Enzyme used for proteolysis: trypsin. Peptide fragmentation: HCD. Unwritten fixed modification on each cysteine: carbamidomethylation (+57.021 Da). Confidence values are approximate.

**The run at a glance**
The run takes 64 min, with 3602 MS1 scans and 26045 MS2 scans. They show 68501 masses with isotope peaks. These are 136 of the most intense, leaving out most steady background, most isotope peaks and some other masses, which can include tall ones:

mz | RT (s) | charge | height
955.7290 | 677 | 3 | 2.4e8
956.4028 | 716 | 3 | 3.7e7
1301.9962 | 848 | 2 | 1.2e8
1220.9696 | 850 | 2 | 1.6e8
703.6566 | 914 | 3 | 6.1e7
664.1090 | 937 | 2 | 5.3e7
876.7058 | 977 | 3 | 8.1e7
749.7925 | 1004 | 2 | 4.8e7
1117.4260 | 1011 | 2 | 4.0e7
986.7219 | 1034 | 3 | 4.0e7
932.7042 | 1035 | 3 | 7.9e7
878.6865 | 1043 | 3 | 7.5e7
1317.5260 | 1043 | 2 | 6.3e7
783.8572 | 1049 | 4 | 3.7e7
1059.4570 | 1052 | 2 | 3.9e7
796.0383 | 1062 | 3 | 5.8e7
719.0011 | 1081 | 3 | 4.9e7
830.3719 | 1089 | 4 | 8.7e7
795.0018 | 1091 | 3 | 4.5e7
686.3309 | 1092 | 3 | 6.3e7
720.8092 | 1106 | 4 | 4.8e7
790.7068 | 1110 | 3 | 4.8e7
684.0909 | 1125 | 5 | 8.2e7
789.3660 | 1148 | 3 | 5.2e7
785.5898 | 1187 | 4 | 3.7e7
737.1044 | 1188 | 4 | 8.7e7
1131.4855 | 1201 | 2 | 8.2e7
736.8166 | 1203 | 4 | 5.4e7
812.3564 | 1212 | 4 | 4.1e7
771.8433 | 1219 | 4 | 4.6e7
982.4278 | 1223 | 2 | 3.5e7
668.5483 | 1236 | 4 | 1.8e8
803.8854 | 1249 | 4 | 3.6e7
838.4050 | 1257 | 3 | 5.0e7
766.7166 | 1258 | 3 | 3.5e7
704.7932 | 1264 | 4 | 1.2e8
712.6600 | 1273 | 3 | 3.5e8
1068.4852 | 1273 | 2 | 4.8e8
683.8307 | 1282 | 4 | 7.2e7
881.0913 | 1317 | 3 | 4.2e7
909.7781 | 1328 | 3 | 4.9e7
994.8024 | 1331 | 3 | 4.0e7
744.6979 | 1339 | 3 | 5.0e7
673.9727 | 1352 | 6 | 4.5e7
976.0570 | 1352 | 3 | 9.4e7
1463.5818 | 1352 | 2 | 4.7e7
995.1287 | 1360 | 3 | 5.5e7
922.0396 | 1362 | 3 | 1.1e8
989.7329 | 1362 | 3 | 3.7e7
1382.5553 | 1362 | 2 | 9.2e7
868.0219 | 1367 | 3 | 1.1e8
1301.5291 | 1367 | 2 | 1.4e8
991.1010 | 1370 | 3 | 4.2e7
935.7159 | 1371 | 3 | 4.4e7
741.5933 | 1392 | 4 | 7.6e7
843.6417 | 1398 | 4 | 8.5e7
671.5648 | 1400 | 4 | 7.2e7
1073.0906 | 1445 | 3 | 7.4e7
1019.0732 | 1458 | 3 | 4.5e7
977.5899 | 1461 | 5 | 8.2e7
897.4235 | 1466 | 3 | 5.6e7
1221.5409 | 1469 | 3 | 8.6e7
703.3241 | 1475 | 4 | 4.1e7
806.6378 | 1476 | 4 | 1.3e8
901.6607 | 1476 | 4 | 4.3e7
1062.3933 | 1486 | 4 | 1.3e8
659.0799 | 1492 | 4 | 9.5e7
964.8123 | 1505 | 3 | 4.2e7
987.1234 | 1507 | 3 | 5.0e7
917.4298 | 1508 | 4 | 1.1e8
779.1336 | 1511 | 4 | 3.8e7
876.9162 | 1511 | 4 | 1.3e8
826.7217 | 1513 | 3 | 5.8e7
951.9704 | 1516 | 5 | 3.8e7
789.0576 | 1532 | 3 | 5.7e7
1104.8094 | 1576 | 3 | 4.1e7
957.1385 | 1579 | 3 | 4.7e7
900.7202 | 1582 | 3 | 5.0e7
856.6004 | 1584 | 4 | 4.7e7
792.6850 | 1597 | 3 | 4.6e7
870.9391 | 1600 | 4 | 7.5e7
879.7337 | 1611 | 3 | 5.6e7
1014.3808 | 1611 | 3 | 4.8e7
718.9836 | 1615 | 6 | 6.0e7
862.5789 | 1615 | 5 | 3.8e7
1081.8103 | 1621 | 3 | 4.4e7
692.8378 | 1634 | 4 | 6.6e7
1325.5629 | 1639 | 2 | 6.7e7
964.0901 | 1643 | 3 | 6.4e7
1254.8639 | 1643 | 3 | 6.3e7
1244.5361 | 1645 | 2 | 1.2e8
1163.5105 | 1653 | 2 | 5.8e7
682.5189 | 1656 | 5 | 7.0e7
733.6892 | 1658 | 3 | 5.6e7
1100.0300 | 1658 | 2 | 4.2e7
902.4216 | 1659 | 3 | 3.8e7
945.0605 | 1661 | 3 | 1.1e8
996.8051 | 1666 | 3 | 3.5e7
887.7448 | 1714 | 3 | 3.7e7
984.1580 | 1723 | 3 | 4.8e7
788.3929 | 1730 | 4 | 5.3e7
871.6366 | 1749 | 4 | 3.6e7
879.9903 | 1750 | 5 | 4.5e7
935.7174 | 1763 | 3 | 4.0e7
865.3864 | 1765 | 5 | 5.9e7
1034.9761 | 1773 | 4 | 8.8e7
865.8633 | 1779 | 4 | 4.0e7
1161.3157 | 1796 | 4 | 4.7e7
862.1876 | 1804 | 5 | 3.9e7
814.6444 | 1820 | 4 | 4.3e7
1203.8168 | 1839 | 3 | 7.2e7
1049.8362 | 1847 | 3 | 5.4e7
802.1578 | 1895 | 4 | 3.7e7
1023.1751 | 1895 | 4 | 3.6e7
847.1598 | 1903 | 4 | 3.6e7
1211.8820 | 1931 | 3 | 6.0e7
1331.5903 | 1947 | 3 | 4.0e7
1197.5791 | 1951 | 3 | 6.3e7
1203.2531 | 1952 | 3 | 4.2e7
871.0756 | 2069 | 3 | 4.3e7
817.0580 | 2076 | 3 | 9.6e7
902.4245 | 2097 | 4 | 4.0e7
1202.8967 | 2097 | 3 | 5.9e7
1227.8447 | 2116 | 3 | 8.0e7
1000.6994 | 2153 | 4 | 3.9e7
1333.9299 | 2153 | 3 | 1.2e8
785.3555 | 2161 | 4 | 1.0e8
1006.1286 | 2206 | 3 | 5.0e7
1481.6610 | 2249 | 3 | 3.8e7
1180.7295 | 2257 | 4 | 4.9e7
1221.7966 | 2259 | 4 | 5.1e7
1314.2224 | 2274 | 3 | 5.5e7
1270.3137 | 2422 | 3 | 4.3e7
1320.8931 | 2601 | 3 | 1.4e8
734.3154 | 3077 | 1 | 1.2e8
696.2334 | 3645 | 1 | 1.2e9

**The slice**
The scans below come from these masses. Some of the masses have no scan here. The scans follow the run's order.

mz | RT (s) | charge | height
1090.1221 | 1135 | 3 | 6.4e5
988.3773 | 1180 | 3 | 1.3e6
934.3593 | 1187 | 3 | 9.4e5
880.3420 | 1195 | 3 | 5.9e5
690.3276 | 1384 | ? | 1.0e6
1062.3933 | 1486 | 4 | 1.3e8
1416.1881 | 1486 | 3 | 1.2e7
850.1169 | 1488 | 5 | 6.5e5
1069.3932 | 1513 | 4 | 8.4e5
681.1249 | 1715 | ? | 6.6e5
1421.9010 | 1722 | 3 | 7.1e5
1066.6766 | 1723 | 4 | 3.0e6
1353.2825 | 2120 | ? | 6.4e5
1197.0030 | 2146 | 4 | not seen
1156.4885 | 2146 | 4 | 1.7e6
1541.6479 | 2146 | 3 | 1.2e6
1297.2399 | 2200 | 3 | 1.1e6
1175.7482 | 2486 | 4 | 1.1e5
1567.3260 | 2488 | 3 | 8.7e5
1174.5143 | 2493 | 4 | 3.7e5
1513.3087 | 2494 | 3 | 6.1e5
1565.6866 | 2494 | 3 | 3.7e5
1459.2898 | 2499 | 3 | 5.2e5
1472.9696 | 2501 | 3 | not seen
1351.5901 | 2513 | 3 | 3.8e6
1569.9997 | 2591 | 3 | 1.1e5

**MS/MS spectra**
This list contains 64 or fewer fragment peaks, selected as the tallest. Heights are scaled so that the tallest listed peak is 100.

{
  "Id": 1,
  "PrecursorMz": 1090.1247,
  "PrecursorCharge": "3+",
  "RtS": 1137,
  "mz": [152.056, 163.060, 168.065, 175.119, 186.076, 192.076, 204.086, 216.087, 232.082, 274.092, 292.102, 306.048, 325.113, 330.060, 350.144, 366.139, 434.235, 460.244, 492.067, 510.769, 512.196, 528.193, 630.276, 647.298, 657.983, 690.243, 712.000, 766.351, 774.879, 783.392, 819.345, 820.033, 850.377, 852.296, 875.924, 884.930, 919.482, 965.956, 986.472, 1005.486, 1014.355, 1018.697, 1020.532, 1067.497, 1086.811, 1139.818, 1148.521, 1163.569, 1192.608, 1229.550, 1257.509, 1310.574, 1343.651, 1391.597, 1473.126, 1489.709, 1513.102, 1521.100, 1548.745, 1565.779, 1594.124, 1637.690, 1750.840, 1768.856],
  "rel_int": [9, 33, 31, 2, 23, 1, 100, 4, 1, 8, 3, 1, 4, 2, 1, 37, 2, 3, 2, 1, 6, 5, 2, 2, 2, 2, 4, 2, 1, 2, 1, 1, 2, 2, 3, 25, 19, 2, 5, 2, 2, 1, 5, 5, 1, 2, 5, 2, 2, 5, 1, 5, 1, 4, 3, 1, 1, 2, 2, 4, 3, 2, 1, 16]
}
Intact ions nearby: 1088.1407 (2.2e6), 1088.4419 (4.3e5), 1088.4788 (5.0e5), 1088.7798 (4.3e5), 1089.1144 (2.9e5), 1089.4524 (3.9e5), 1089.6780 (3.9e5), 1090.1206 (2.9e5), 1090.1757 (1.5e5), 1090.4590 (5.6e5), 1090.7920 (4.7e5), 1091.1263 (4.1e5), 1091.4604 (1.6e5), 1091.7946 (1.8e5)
Candidates:
1. ATNSTATPSSTLGTTR with an N-glycan of about 1703 Da, composition not settled 90%
Annotated peaks: 175.119 y1, 434.235 y4, 919.482 y9, 460.244 y9²⁺, 1020.532 y10, 510.769 y10²⁺, 1192.608 y12, 647.298 b7, 630.276 b7-NH3, 168.065 HexNAc-2H2O oxonium, 186.076 HexNAc-H2O oxonium, 204.086 HexNAc oxonium, 366.139 HexHexNAc oxonium, 528.193 Hex2HexNAc oxonium, 657.983 Y2³⁺, 712.000 Y3³⁺, 783.392 Y0²⁺, 820.033 Y5³⁺, 884.930 Y1²⁺, 986.472 Y2²⁺, 1067.497 Y3²⁺, 1148.521 Y4²⁺, 1229.550 Y5²⁺, 1565.779 Y0, 1768.856 Y1

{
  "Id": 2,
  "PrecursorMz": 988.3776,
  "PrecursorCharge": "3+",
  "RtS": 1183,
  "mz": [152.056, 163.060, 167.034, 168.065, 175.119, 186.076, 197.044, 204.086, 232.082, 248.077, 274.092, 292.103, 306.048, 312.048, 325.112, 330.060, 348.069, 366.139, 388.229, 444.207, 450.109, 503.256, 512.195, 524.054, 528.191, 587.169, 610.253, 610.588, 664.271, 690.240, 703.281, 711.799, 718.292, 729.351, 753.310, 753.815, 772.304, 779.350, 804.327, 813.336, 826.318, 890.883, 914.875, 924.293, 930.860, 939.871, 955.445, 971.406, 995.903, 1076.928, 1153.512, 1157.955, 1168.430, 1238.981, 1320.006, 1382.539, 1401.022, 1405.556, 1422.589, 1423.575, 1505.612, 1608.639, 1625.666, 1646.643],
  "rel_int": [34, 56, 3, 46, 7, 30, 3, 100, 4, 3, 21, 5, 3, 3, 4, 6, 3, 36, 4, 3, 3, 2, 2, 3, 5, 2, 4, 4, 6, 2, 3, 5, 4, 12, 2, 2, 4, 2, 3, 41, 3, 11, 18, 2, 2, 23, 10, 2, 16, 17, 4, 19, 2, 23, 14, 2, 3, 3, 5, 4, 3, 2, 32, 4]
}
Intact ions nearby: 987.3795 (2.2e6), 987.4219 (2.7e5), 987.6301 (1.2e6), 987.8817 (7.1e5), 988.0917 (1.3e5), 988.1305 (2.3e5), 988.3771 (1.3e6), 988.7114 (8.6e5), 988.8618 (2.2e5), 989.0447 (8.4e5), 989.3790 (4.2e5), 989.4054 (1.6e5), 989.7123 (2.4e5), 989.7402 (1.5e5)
Candidates:
1. CECHFLNGTER with an N-glycan of about 1541 Da, composition not settled 90%
Annotated peaks: 175.119 y1, 450.109 b3, 587.169 b4, 168.065 HexNAc-2H2O oxonium, 186.076 HexNAc-H2O oxonium, 204.086 HexNAc oxonium, 366.139 HexHexNAc oxonium, 528.191 Hex2HexNAc oxonium, 610.253 Y2³⁺, 664.271 Y3³⁺, 711.799 Y0²⁺, 718.292 Y4³⁺, 772.304 Y5³⁺, 813.336 Y1²⁺, 914.875 Y2²⁺, 995.903 Y3²⁺, 1076.928 Y4²⁺, 1157.955 Y5²⁺, 1422.589 Y0, 1625.666 Y1, 610.588 Y2³⁺ M+1

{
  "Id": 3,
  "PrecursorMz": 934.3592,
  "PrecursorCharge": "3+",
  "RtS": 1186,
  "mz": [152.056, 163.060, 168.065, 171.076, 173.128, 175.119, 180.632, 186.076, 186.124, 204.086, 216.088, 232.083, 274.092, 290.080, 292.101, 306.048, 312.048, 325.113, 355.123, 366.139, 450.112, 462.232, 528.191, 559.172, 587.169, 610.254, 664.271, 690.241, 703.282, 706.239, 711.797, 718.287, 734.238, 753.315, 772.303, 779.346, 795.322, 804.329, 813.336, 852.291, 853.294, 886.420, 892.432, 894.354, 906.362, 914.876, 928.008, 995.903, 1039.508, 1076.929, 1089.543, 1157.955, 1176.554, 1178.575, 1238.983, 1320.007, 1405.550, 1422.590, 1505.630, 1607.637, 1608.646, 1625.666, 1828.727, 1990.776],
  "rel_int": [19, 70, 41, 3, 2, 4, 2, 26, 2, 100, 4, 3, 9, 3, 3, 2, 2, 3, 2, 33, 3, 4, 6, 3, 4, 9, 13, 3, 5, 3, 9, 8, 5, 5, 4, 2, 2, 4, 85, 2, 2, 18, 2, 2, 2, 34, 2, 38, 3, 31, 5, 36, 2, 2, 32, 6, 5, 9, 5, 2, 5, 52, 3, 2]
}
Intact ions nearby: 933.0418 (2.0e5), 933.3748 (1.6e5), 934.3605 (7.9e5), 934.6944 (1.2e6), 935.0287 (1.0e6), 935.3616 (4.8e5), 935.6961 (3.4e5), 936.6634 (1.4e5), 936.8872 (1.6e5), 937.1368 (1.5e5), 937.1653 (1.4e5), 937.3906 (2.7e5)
Candidates:
1. CECHFLNGTER plus an N-glycan near 1378 Da; its composition is open 90%
Annotated peaks: 175.119 y1, 462.232 y4, 290.080 b2, 450.112 b3, 587.169 b4, 734.238 b5, 559.172 a4, 706.239 a5, 168.065 HexNAc-2H2O oxonium, 186.076 HexNAc-H2O oxonium, 204.086 HexNAc oxonium, 366.139 HexHexNAc oxonium, 528.191 Hex2HexNAc oxonium, 610.254 Y2³⁺, 664.271 Y3³⁺, 711.797 Y0²⁺, 718.287 Y4³⁺, 772.303 Y5³⁺, 813.336 Y1²⁺, 914.876 Y2²⁺, 995.903 Y3²⁺, 1076.929 Y4²⁺, 1157.955 Y5²⁺, 1422.590 Y0, 1625.666 Y1

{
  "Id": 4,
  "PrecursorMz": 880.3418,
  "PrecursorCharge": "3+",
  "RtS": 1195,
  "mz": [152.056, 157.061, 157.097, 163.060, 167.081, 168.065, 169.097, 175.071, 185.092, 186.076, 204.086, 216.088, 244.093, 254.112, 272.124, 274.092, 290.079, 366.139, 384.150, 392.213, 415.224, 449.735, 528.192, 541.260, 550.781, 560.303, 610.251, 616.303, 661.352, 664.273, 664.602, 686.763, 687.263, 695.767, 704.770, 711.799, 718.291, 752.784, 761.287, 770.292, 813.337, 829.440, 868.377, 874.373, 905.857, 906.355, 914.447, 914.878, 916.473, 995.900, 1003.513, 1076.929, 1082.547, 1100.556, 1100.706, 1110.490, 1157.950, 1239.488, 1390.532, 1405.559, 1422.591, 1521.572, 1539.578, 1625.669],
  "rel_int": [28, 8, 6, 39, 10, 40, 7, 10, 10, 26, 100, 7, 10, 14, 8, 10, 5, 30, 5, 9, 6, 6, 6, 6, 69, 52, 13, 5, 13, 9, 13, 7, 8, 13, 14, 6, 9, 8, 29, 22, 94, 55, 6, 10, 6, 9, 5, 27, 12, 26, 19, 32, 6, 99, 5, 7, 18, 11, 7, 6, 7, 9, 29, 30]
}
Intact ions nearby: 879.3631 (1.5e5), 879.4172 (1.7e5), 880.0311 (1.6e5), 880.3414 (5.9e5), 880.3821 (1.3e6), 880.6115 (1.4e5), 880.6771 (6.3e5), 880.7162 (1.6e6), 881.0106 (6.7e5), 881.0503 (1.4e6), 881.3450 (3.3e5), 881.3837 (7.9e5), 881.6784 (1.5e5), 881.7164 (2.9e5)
Candidates: unassigned

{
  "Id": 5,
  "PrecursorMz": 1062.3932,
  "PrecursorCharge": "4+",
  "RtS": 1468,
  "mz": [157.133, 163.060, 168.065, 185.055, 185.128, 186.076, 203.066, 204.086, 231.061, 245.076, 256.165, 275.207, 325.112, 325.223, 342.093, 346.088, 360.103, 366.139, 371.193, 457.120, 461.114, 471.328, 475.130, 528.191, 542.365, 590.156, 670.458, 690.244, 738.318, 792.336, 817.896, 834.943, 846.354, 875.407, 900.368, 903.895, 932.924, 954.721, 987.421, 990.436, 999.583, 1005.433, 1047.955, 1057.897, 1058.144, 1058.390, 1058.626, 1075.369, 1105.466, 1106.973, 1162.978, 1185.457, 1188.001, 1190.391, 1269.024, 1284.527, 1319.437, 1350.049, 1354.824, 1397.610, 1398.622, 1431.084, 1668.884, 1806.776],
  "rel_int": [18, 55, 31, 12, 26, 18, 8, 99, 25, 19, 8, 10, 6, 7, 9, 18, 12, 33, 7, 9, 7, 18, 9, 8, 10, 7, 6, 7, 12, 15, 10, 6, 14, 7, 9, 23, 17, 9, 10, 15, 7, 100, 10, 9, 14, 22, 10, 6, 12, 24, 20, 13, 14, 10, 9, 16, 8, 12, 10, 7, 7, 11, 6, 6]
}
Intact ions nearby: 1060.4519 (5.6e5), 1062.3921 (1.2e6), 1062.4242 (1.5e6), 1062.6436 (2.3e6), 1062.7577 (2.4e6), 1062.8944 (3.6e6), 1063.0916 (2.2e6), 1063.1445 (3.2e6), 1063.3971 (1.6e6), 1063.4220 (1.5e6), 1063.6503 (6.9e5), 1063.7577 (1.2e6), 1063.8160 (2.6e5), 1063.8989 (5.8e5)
Candidates:
1. LAADEDDDDDDEEDDDEDDDDDDFDDEEAEEKAPVKK 99%
Annotated peaks: 275.207 y2, 471.328 y4, 542.365 y5, 670.458 y6, 999.583 y9, 817.896 y14²⁺, 875.407 y15²⁺, 932.924 y16²⁺, 990.436 y17²⁺, 1047.955 y18²⁺, 1105.466 y19²⁺, 1162.978 y20²⁺, 1354.824 y35³⁺, 185.128 b2, 256.165 b3, 371.193 b4, 1075.369 b10, 1190.391 b11, 1319.437 b12, 157.133 a2, 1057.897 prec-H2O⁴⁺, 1058.144 prec-NH3⁴⁺, 325.223 int PVK, 342.093 int DED-H2O, 346.088 int DDD, 360.103 int DED, 461.114 int DDDD, 475.130 int DEDD, 1058.390 prec-NH3⁴⁺ M+1

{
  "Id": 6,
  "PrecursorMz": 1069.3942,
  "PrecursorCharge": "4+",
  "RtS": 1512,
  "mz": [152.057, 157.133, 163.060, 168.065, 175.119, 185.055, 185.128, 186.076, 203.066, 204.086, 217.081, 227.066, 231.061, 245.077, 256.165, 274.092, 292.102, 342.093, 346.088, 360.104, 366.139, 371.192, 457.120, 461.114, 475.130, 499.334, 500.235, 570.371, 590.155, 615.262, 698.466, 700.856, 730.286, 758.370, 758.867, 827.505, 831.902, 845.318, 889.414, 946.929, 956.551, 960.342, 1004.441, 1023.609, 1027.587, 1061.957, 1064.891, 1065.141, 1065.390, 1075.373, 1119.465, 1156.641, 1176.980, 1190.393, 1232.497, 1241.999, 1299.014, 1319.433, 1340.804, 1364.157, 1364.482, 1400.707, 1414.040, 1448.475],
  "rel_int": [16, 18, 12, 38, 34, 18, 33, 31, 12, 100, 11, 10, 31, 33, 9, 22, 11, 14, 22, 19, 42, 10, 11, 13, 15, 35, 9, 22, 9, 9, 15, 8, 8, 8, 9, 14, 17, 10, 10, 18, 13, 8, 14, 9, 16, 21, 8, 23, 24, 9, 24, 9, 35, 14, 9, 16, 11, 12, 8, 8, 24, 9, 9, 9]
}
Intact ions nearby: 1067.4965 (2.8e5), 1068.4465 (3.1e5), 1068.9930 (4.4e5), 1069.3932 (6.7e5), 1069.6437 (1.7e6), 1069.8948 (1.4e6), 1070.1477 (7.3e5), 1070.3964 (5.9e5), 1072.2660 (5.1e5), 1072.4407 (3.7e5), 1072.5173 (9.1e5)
Against scan 5, this peptide measures about 28.00 Da heavier. The peaks in common include scan 5's b2, b3, b4, b10, b11 and b12. Moved by the same mass, divided by the ion's charge: scan 5's y5 to 570.371, y6 to 698.466, y9 to 1027.587, y14²⁺ to 831.902, y15²⁺ to 889.414.
Candidates:
1. LAADEDDDDDDEEDDDEDDDDDDFDDEEAEEKAPVK(fo)K 85%
Annotated peaks: 570.371 y5, 698.466 y6, 827.505 y7, 956.551 y8, 1027.587 y9, 1156.641 y10, 1400.707 y12, 700.856 y12²⁺, 758.370 y13²⁺, 831.902 y14²⁺, 889.414 y15²⁺, 946.929 y16²⁺, 1004.441 y17²⁺, 1061.957 y18²⁺, 1119.465 y19²⁺, 1176.980 y20²⁺, 1299.014 y22²⁺, 1414.040 y24²⁺, 1364.157 y35³⁺, 185.128 b2, 256.165 b3, 371.192 b4, 500.235 b5, 615.262 b6, 730.286 b7, 845.318 b8, 960.342 b9, 1075.373 b10, 1190.393 b11, 1319.433 b12, 1448.475 b13, 1232.497 y21-H2O²⁺, 157.133 a2, 1064.891 prec-H2O⁴⁺, 1065.141 prec-NH3⁴⁺, 203.066 int DD-CO, 217.081 int DE-CO, 227.066 int DE-H2O, 231.061 int DD, 245.077 int DE, 342.093 int DED-H2O, 346.088 int DDD, 360.104 int DED, 461.114 int DDDD, 475.130 int DEDD, 758.867 y13²⁺ M+1, 1065.390 prec-NH3⁴⁺ M+1, 1364.482 y35³⁺ M+1

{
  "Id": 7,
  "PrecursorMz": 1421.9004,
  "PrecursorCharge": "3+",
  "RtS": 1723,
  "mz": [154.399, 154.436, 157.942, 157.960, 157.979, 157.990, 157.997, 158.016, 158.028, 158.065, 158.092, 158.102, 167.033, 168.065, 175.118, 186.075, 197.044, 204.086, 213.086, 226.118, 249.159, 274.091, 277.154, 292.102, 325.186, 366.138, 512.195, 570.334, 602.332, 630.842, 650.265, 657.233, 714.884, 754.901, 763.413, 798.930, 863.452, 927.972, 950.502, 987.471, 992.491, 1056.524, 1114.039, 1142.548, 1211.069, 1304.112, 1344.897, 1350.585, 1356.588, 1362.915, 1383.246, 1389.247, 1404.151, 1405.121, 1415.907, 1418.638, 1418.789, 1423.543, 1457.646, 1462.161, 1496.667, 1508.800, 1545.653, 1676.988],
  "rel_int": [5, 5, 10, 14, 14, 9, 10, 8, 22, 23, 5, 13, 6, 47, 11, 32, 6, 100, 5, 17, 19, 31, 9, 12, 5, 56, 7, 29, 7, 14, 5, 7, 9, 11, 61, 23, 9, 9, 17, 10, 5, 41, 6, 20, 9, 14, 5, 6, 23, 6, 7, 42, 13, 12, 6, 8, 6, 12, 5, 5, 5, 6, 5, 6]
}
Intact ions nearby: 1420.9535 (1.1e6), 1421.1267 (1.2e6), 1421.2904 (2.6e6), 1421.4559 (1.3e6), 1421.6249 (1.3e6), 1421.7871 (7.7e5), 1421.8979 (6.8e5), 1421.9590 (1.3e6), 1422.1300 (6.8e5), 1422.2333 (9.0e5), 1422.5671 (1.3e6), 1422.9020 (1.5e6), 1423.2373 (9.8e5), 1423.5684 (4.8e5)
Candidates:
1. YLEEDNS(ph)DES(ph)DAEGEHGDGAEEEAPPAGPRPGPEPAGLGR 85%
Annotated peaks: 175.118 y1, 570.334 y6, 950.502 y10, 602.332 y12²⁺, 630.842 y13²⁺, 714.884 y15²⁺, 763.413 y16²⁺, 798.930 y17²⁺, 863.452 y18²⁺, 927.972 y19²⁺, 992.491 y20²⁺, 1056.524 y22²⁺, 1114.039 y23²⁺, 1142.548 y24²⁺, 1211.069 y25²⁺, 1304.112 y27²⁺, 1404.151 y29²⁺, 277.154 b2, 650.265 b5, 158.092 y1-NH3, 1508.800 y16-NH3, 754.901 y16-NH3²⁺, 249.159 a2, 1389.247 prec-H3PO4³⁺, 226.118 int PAG

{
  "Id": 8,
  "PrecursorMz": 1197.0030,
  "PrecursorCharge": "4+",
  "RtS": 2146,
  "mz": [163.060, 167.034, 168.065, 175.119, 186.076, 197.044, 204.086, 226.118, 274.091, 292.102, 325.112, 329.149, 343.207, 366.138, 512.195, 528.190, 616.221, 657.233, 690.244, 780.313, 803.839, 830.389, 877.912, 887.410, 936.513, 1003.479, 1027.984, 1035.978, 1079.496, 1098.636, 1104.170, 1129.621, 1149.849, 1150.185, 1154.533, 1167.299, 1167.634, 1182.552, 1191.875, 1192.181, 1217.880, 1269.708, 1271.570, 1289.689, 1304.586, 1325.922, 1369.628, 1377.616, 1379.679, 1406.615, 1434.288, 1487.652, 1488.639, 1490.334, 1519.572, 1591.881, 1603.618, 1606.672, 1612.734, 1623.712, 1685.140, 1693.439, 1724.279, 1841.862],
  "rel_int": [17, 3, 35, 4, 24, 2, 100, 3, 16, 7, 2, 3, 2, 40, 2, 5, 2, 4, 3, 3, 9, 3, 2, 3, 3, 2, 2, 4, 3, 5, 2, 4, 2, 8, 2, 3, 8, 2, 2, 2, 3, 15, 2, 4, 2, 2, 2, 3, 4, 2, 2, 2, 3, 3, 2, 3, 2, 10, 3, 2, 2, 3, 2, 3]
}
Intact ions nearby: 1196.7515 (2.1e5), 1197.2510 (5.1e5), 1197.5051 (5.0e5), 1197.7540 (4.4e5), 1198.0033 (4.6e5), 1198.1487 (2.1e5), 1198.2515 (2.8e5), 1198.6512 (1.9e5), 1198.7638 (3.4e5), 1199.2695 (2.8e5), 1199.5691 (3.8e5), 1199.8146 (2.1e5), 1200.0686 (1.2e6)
Candidates: unknown

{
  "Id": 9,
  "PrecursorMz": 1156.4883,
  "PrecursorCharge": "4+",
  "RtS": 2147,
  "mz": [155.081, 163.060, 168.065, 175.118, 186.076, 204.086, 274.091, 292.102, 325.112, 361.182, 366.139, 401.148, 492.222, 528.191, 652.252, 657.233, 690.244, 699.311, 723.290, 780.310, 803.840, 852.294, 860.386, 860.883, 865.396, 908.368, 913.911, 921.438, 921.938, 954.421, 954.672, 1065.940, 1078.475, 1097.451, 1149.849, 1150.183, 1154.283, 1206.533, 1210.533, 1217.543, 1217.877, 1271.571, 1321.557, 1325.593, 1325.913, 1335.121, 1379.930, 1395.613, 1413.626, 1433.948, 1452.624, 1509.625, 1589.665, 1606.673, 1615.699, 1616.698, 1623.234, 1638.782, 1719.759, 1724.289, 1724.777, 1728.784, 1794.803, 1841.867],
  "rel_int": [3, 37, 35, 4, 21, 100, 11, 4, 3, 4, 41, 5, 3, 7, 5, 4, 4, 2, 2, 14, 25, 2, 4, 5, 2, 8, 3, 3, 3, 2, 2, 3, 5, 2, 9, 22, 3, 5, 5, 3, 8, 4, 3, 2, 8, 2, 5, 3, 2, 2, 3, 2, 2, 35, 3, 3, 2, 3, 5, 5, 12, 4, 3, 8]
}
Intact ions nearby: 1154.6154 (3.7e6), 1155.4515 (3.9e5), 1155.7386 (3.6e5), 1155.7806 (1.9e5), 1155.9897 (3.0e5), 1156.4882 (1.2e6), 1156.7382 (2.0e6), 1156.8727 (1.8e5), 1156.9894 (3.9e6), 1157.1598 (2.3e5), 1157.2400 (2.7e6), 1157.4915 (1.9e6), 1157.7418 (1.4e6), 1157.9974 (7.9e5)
Candidates:
1. NHTYNTYIGQGYIIPGMDQGLQGACMGER plus an N-glycan near 1378 Da; its composition is open 90%
Annotated peaks: 175.118 y1, 361.182 y3, 492.222 y4, 652.252 y5, 723.290 y6, 780.310 y7, 908.368 y8, 1078.475 y10, 1206.533 y11, 1321.557 y12, 1509.625 y14, 1606.673 y15, 803.840 y15²⁺, 1719.759 y16, 860.386 y16²⁺, 1638.782 b14, 168.065 HexNAc-2H2O oxonium, 186.076 HexNAc-H2O oxonium, 204.086 HexNAc oxonium, 366.139 HexHexNAc oxonium, 528.191 Hex2HexNAc oxonium, 1149.849 Y1³⁺, 1217.543 Y2³⁺, 1271.571 Y3³⁺, 155.081 int PG, 401.148 int PGMD, 860.883 y16²⁺ M+1, 1150.183 Y1³⁺ M+1, 1217.877 Y2³⁺ M+1

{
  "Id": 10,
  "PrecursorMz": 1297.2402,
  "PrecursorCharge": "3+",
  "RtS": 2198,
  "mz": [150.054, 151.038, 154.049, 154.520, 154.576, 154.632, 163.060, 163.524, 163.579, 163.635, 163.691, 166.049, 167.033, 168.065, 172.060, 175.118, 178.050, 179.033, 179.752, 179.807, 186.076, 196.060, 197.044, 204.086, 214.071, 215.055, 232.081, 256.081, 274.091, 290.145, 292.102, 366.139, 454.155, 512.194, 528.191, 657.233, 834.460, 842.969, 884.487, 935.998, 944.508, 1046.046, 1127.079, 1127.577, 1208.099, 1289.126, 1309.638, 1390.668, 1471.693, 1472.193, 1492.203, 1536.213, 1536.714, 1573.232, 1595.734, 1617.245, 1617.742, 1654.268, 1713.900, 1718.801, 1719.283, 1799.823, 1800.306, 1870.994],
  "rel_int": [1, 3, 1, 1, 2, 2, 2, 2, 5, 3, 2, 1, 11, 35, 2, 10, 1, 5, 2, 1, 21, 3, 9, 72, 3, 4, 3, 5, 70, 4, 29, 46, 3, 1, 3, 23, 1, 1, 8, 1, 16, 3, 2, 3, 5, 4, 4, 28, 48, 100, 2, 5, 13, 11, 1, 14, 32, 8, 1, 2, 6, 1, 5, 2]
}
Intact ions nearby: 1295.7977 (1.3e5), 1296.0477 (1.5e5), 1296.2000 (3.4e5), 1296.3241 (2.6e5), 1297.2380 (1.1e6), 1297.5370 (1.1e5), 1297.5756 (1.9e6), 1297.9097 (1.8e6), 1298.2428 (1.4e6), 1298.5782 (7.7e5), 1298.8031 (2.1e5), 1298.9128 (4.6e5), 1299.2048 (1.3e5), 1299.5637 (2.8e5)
Candidates: unidentified

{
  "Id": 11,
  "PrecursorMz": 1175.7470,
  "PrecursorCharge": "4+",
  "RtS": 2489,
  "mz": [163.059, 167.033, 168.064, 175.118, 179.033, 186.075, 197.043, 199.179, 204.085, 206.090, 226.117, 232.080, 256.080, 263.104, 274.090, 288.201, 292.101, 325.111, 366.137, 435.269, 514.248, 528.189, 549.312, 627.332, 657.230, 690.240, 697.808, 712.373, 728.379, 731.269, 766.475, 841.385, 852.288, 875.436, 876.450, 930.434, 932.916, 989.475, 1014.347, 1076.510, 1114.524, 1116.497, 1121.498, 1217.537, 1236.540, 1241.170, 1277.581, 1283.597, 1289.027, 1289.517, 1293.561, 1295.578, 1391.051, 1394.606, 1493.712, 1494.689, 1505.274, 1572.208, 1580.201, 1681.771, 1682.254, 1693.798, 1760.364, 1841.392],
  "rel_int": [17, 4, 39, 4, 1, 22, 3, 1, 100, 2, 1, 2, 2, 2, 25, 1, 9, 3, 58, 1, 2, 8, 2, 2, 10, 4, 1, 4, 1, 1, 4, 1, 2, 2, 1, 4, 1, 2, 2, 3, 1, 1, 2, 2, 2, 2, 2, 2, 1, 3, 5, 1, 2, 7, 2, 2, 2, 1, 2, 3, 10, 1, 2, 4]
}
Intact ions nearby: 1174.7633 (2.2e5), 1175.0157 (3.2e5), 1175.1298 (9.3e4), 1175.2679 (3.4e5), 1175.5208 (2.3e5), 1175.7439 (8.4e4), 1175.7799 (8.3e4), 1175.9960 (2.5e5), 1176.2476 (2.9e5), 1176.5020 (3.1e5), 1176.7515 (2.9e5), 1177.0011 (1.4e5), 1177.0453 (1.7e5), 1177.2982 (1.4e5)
Candidates:
1. LLDGDLTSDPSYFQNVTGCSNYYNFLR with an N-glycan of about 1541 Da, composition not settled 90%
Annotated peaks: 175.118 y1, 288.201 y2, 435.269 y3, 549.312 y4, 712.373 y5, 875.436 y6, 989.475 y7, 1076.510 y8, 1236.540 y9, 1293.561 y10, 1394.606 y11, 697.808 y11²⁺, 514.248 b5, 627.332 b6, 728.379 b7, 930.434 b9, 1114.524 b11, 1277.581 b12, 932.916 y15-H2O²⁺, 199.179 a2, 168.064 HexNAc-2H2O oxonium, 186.075 HexNAc-H2O oxonium, 204.085 HexNAc oxonium, 366.137 HexHexNAc oxonium, 528.189 Hex2HexNAc oxonium, 841.385 Y1⁴⁺, 1121.498 Y1³⁺, 1580.201 Y0²⁺

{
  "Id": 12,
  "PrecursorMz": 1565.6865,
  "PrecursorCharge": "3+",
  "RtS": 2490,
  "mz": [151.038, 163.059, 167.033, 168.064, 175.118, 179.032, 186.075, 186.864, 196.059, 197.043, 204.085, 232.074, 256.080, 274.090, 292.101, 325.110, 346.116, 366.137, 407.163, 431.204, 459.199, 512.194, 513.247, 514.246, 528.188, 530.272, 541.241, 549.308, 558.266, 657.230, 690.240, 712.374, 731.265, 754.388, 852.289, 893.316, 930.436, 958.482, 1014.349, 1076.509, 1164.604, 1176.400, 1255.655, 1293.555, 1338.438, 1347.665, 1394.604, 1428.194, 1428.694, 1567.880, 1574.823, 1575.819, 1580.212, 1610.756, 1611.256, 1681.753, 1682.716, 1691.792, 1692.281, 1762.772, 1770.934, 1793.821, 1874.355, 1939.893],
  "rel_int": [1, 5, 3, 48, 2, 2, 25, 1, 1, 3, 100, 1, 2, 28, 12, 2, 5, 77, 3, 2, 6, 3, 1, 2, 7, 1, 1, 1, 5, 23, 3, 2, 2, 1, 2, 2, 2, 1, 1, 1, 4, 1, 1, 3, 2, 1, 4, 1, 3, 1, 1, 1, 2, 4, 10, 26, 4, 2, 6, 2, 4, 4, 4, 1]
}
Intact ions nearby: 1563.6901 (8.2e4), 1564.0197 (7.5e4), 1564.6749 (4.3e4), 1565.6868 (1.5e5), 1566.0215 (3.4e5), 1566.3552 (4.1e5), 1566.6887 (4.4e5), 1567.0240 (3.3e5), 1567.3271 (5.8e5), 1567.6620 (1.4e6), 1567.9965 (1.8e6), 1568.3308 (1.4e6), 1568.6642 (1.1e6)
Candidates:
1. LLDGDLTSDPSYFQNVTGCSNYYNFLR, glycosylated (about 1534 Da of glycan, composition uncertain), taking the precursor as the M+2 isotope peak 90%
Annotated peaks: 175.118 y1, 549.308 y4, 712.374 y5, 1076.509 y8, 1293.555 y10, 1394.604 y11, 514.246 b5, 930.436 b9, 168.064 HexNAc-2H2O oxonium, 186.075 HexNAc-H2O oxonium, 204.085 HexNAc oxonium, 366.137 HexHexNAc oxonium, 512.194 HexHexNAcFuc oxonium, 528.188 Hex2HexNAc oxonium, 1580.212 Y0²⁺, 1681.753 Y1²⁺

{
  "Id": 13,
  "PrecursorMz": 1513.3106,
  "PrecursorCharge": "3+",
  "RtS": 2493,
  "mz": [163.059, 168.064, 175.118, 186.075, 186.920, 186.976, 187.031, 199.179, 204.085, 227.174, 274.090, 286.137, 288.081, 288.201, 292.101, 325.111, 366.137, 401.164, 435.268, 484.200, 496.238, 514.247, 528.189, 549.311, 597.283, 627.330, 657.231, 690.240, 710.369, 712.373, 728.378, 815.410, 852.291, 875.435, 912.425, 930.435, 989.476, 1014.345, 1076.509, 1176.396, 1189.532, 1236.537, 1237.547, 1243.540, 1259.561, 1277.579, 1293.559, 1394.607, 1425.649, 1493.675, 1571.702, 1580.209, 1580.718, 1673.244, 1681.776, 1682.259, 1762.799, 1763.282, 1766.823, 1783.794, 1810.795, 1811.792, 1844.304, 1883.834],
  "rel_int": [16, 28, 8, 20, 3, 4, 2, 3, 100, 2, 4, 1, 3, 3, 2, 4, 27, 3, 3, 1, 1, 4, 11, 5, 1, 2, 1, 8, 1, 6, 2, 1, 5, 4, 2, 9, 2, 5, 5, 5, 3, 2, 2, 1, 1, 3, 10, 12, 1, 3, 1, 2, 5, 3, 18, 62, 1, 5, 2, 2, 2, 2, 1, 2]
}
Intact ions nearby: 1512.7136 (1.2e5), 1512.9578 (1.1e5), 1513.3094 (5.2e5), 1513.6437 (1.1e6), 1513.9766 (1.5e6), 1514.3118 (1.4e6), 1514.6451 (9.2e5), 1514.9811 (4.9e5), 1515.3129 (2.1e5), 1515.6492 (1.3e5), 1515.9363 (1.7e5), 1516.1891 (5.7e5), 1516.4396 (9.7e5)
Candidates: no reliable match

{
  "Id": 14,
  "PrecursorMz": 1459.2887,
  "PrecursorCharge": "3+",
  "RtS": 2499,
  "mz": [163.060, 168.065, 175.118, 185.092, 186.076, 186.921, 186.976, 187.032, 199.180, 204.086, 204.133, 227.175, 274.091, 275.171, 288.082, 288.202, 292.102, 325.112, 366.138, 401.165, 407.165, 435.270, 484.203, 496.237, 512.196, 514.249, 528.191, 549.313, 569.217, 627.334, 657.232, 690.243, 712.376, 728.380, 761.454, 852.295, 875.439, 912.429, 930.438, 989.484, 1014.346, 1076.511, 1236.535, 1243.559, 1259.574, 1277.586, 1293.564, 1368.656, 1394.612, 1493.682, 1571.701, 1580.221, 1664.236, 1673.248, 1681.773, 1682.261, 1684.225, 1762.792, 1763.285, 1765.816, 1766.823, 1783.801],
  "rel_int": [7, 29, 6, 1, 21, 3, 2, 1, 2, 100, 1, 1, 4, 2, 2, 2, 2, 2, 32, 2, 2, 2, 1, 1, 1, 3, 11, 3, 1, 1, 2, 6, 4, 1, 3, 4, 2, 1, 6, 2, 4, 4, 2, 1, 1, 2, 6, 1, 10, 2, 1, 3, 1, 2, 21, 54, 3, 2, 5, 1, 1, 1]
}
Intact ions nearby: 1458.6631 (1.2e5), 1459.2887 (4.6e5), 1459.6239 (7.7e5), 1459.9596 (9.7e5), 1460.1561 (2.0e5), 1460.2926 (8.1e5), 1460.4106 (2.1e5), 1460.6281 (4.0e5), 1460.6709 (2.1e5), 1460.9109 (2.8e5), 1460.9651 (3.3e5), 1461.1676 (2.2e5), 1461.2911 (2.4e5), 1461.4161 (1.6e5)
Candidates: no reliable match

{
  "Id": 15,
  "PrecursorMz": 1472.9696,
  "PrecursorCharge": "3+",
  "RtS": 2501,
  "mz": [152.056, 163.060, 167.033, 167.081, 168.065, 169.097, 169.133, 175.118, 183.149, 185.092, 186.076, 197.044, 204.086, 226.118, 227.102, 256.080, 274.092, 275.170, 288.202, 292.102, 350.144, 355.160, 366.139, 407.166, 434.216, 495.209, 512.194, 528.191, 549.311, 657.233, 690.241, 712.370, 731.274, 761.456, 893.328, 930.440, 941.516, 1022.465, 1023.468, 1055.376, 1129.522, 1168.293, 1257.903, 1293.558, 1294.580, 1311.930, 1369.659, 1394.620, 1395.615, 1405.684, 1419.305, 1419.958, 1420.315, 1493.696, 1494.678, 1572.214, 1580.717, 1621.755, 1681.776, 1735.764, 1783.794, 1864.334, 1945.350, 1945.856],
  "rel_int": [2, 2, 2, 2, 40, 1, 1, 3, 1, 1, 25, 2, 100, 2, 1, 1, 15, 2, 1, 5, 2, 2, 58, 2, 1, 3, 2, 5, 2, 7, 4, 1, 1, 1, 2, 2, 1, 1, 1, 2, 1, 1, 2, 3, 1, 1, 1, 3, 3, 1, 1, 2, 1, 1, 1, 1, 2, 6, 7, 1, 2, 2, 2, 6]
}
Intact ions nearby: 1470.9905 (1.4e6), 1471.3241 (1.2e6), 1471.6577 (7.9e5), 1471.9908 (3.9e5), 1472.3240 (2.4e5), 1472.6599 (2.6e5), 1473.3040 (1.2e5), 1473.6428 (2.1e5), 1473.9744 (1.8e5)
Candidates:
1. LLDGDLTSDPSYFQNVTGCSNYYNFLR, glycosylated (about 1257 Da of glycan, composition uncertain) 90%
Annotated peaks: 175.118 y1, 288.202 y2, 549.311 y4, 712.370 y5, 1293.558 y10, 1394.620 y11, 1493.696 y12, 1735.764 y14, 1023.468 y16²⁺, 930.440 b9, 168.065 HexNAc-2H2O oxonium, 186.076 HexNAc-H2O oxonium, 204.086 HexNAc oxonium, 366.139 HexHexNAc oxonium, 528.191 Hex2HexNAc oxonium, 1681.776 Y1²⁺, 1864.334 Y3²⁺, 1945.350 Y4²⁺, 167.081 int PS-H2O, 185.092 int PS, 1395.615 y11 M+1, 1945.856 Y4²⁺ M+1

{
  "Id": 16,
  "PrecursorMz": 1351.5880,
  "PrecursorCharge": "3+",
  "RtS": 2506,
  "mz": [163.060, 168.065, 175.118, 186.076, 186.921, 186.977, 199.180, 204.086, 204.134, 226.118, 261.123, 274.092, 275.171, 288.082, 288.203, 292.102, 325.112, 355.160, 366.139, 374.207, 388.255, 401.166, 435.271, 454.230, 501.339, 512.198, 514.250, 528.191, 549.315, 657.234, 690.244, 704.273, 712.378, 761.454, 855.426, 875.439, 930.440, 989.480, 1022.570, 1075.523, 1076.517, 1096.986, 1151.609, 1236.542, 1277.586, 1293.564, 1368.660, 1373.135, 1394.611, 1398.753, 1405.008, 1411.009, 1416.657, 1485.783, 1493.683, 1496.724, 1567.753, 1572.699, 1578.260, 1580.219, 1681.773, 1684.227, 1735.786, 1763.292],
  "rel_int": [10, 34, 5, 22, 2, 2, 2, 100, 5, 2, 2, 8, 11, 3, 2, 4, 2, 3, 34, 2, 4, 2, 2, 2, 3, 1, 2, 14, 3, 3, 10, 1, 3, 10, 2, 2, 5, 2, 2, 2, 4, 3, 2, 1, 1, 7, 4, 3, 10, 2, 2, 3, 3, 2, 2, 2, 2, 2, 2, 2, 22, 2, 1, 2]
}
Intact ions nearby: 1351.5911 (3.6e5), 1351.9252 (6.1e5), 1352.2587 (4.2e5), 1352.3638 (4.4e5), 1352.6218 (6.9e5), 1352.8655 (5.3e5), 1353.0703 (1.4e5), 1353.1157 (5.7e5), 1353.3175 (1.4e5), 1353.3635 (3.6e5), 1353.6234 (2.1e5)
Candidates:
1. LLDGDLTSDPSYFQNVTGCSNYYNFLR, glycosylated (about 892 Da of glycan, composition uncertain), taking the precursor as the M+1 isotope peak 90%
Annotated peaks: 175.118 y1, 288.203 y2, 435.271 y3, 549.315 y4, 712.378 y5, 875.439 y6, 989.480 y7, 1076.517 y8, 1236.542 y9, 1293.564 y10, 1394.611 y11, 1493.683 y12, 1735.786 y14, 514.250 b5, 930.440 b9, 1277.586 b12, 199.180 a2, 168.065 HexNAc-2H2O oxonium, 186.076 HexNAc-H2O oxonium, 204.086 HexNAc oxonium, 366.139 HexHexNAc oxonium, 528.191 Hex2HexNAc oxonium, 1580.219 Y0²⁺, 1681.773 Y1²⁺, 288.082 int DGD, 401.166 int LDGD

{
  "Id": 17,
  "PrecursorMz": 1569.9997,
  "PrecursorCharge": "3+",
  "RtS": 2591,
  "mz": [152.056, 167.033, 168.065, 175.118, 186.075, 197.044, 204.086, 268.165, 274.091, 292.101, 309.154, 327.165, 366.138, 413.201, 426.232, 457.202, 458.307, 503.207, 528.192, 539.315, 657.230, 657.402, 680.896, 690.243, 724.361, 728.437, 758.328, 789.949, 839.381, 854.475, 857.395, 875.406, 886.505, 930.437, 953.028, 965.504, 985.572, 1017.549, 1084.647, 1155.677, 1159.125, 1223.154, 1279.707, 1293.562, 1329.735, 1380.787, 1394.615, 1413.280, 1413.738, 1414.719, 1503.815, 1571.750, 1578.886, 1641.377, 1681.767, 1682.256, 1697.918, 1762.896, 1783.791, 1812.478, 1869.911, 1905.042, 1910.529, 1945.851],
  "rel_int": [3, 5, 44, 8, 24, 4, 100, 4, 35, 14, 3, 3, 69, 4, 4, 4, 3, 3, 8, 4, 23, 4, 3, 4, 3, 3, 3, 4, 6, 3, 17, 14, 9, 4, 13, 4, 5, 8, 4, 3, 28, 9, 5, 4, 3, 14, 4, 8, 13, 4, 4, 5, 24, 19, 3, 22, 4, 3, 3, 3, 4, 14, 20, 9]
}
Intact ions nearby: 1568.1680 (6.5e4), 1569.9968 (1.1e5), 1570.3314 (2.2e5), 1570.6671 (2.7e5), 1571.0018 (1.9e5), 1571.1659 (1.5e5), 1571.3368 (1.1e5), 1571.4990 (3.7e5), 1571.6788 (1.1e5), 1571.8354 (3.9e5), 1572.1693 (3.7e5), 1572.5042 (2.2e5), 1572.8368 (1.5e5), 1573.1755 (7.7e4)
Candidates: not identified

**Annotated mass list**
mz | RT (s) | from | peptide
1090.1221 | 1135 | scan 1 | ATNSTATPSSTLGTTR carrying about 1703 Da of N-glycan of unsettled composition
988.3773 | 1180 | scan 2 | CECHFLNGTER, glycosylated (about 1541 Da of glycan, composition uncertain)
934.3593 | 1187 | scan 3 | CECHFLNGTER with an N-glycan of about 1378 Da, composition not settled
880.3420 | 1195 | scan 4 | unknown
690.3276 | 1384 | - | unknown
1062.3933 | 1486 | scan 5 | LAADEDDDDDDEEDDDEDDDDDDFDDEEAEEKAPVKK
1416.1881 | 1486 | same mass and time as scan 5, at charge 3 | LAADEDDDDDDEEDDDEDDDDDDFDDEEAEEKAPVKK
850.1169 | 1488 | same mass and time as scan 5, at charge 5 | LAADEDDDDDDEEDDDEDDDDDDFDDEEAEEKAPVKK
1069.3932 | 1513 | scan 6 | LAADEDDDDDDEEDDDEDDDDDDFDDEEAEEKAPVK(fo)K
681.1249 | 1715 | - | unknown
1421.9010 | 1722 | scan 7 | YLEEDNS(ph)DES(ph)DAEGEHGDGAEEEAPPAGPRPGPEPAGLGR
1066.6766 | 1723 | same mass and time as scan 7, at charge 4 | YLEEDNS(ph)DES(ph)DAEGEHGDGAEEEAPPAGPRPGPEPAGLGR
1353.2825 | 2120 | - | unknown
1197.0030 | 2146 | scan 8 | unknown
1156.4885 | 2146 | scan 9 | NHTYNTYIGQGYIIPGMDQGLQGACMGER plus an N-glycan near 1378 Da; its composition is open
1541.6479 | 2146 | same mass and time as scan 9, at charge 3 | NHTYNTYIGQGYIIPGMDQGLQGACMGER carrying about 1378 Da of N-glycan of unsettled composition
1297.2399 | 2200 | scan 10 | unknown
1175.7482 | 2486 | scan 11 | LLDGDLTSDPSYFQNVTGCSNYYNFLR carrying about 1541 Da of N-glycan of unsettled composition
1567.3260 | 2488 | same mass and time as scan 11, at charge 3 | LLDGDLTSDPSYFQNVTGCSNYYNFLR, glycosylated (about 1541 Da of glycan, composition uncertain)
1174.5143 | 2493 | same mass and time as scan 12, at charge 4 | LLDGDLTSDPSYFQNVTGCSNYYNFLR plus an N-glycan near 1534 Da; its composition is open, taking the precursor as the M+2 isotope peak
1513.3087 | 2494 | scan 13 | unknown
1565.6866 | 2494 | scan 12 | LLDGDLTSDPSYFQNVTGCSNYYNFLR plus an N-glycan near 1534 Da; its composition is open, taking the precursor as the M+2 isotope peak
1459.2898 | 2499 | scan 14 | unknown
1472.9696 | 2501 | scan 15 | LLDGDLTSDPSYFQNVTGCSNYYNFLR plus an N-glycan near 1257 Da; its composition is open
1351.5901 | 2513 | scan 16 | LLDGDLTSDPSYFQNVTGCSNYYNFLR with an N-glycan of about 892 Da, composition not settled, taking the precursor as the M+1 isotope peak
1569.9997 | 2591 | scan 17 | unknown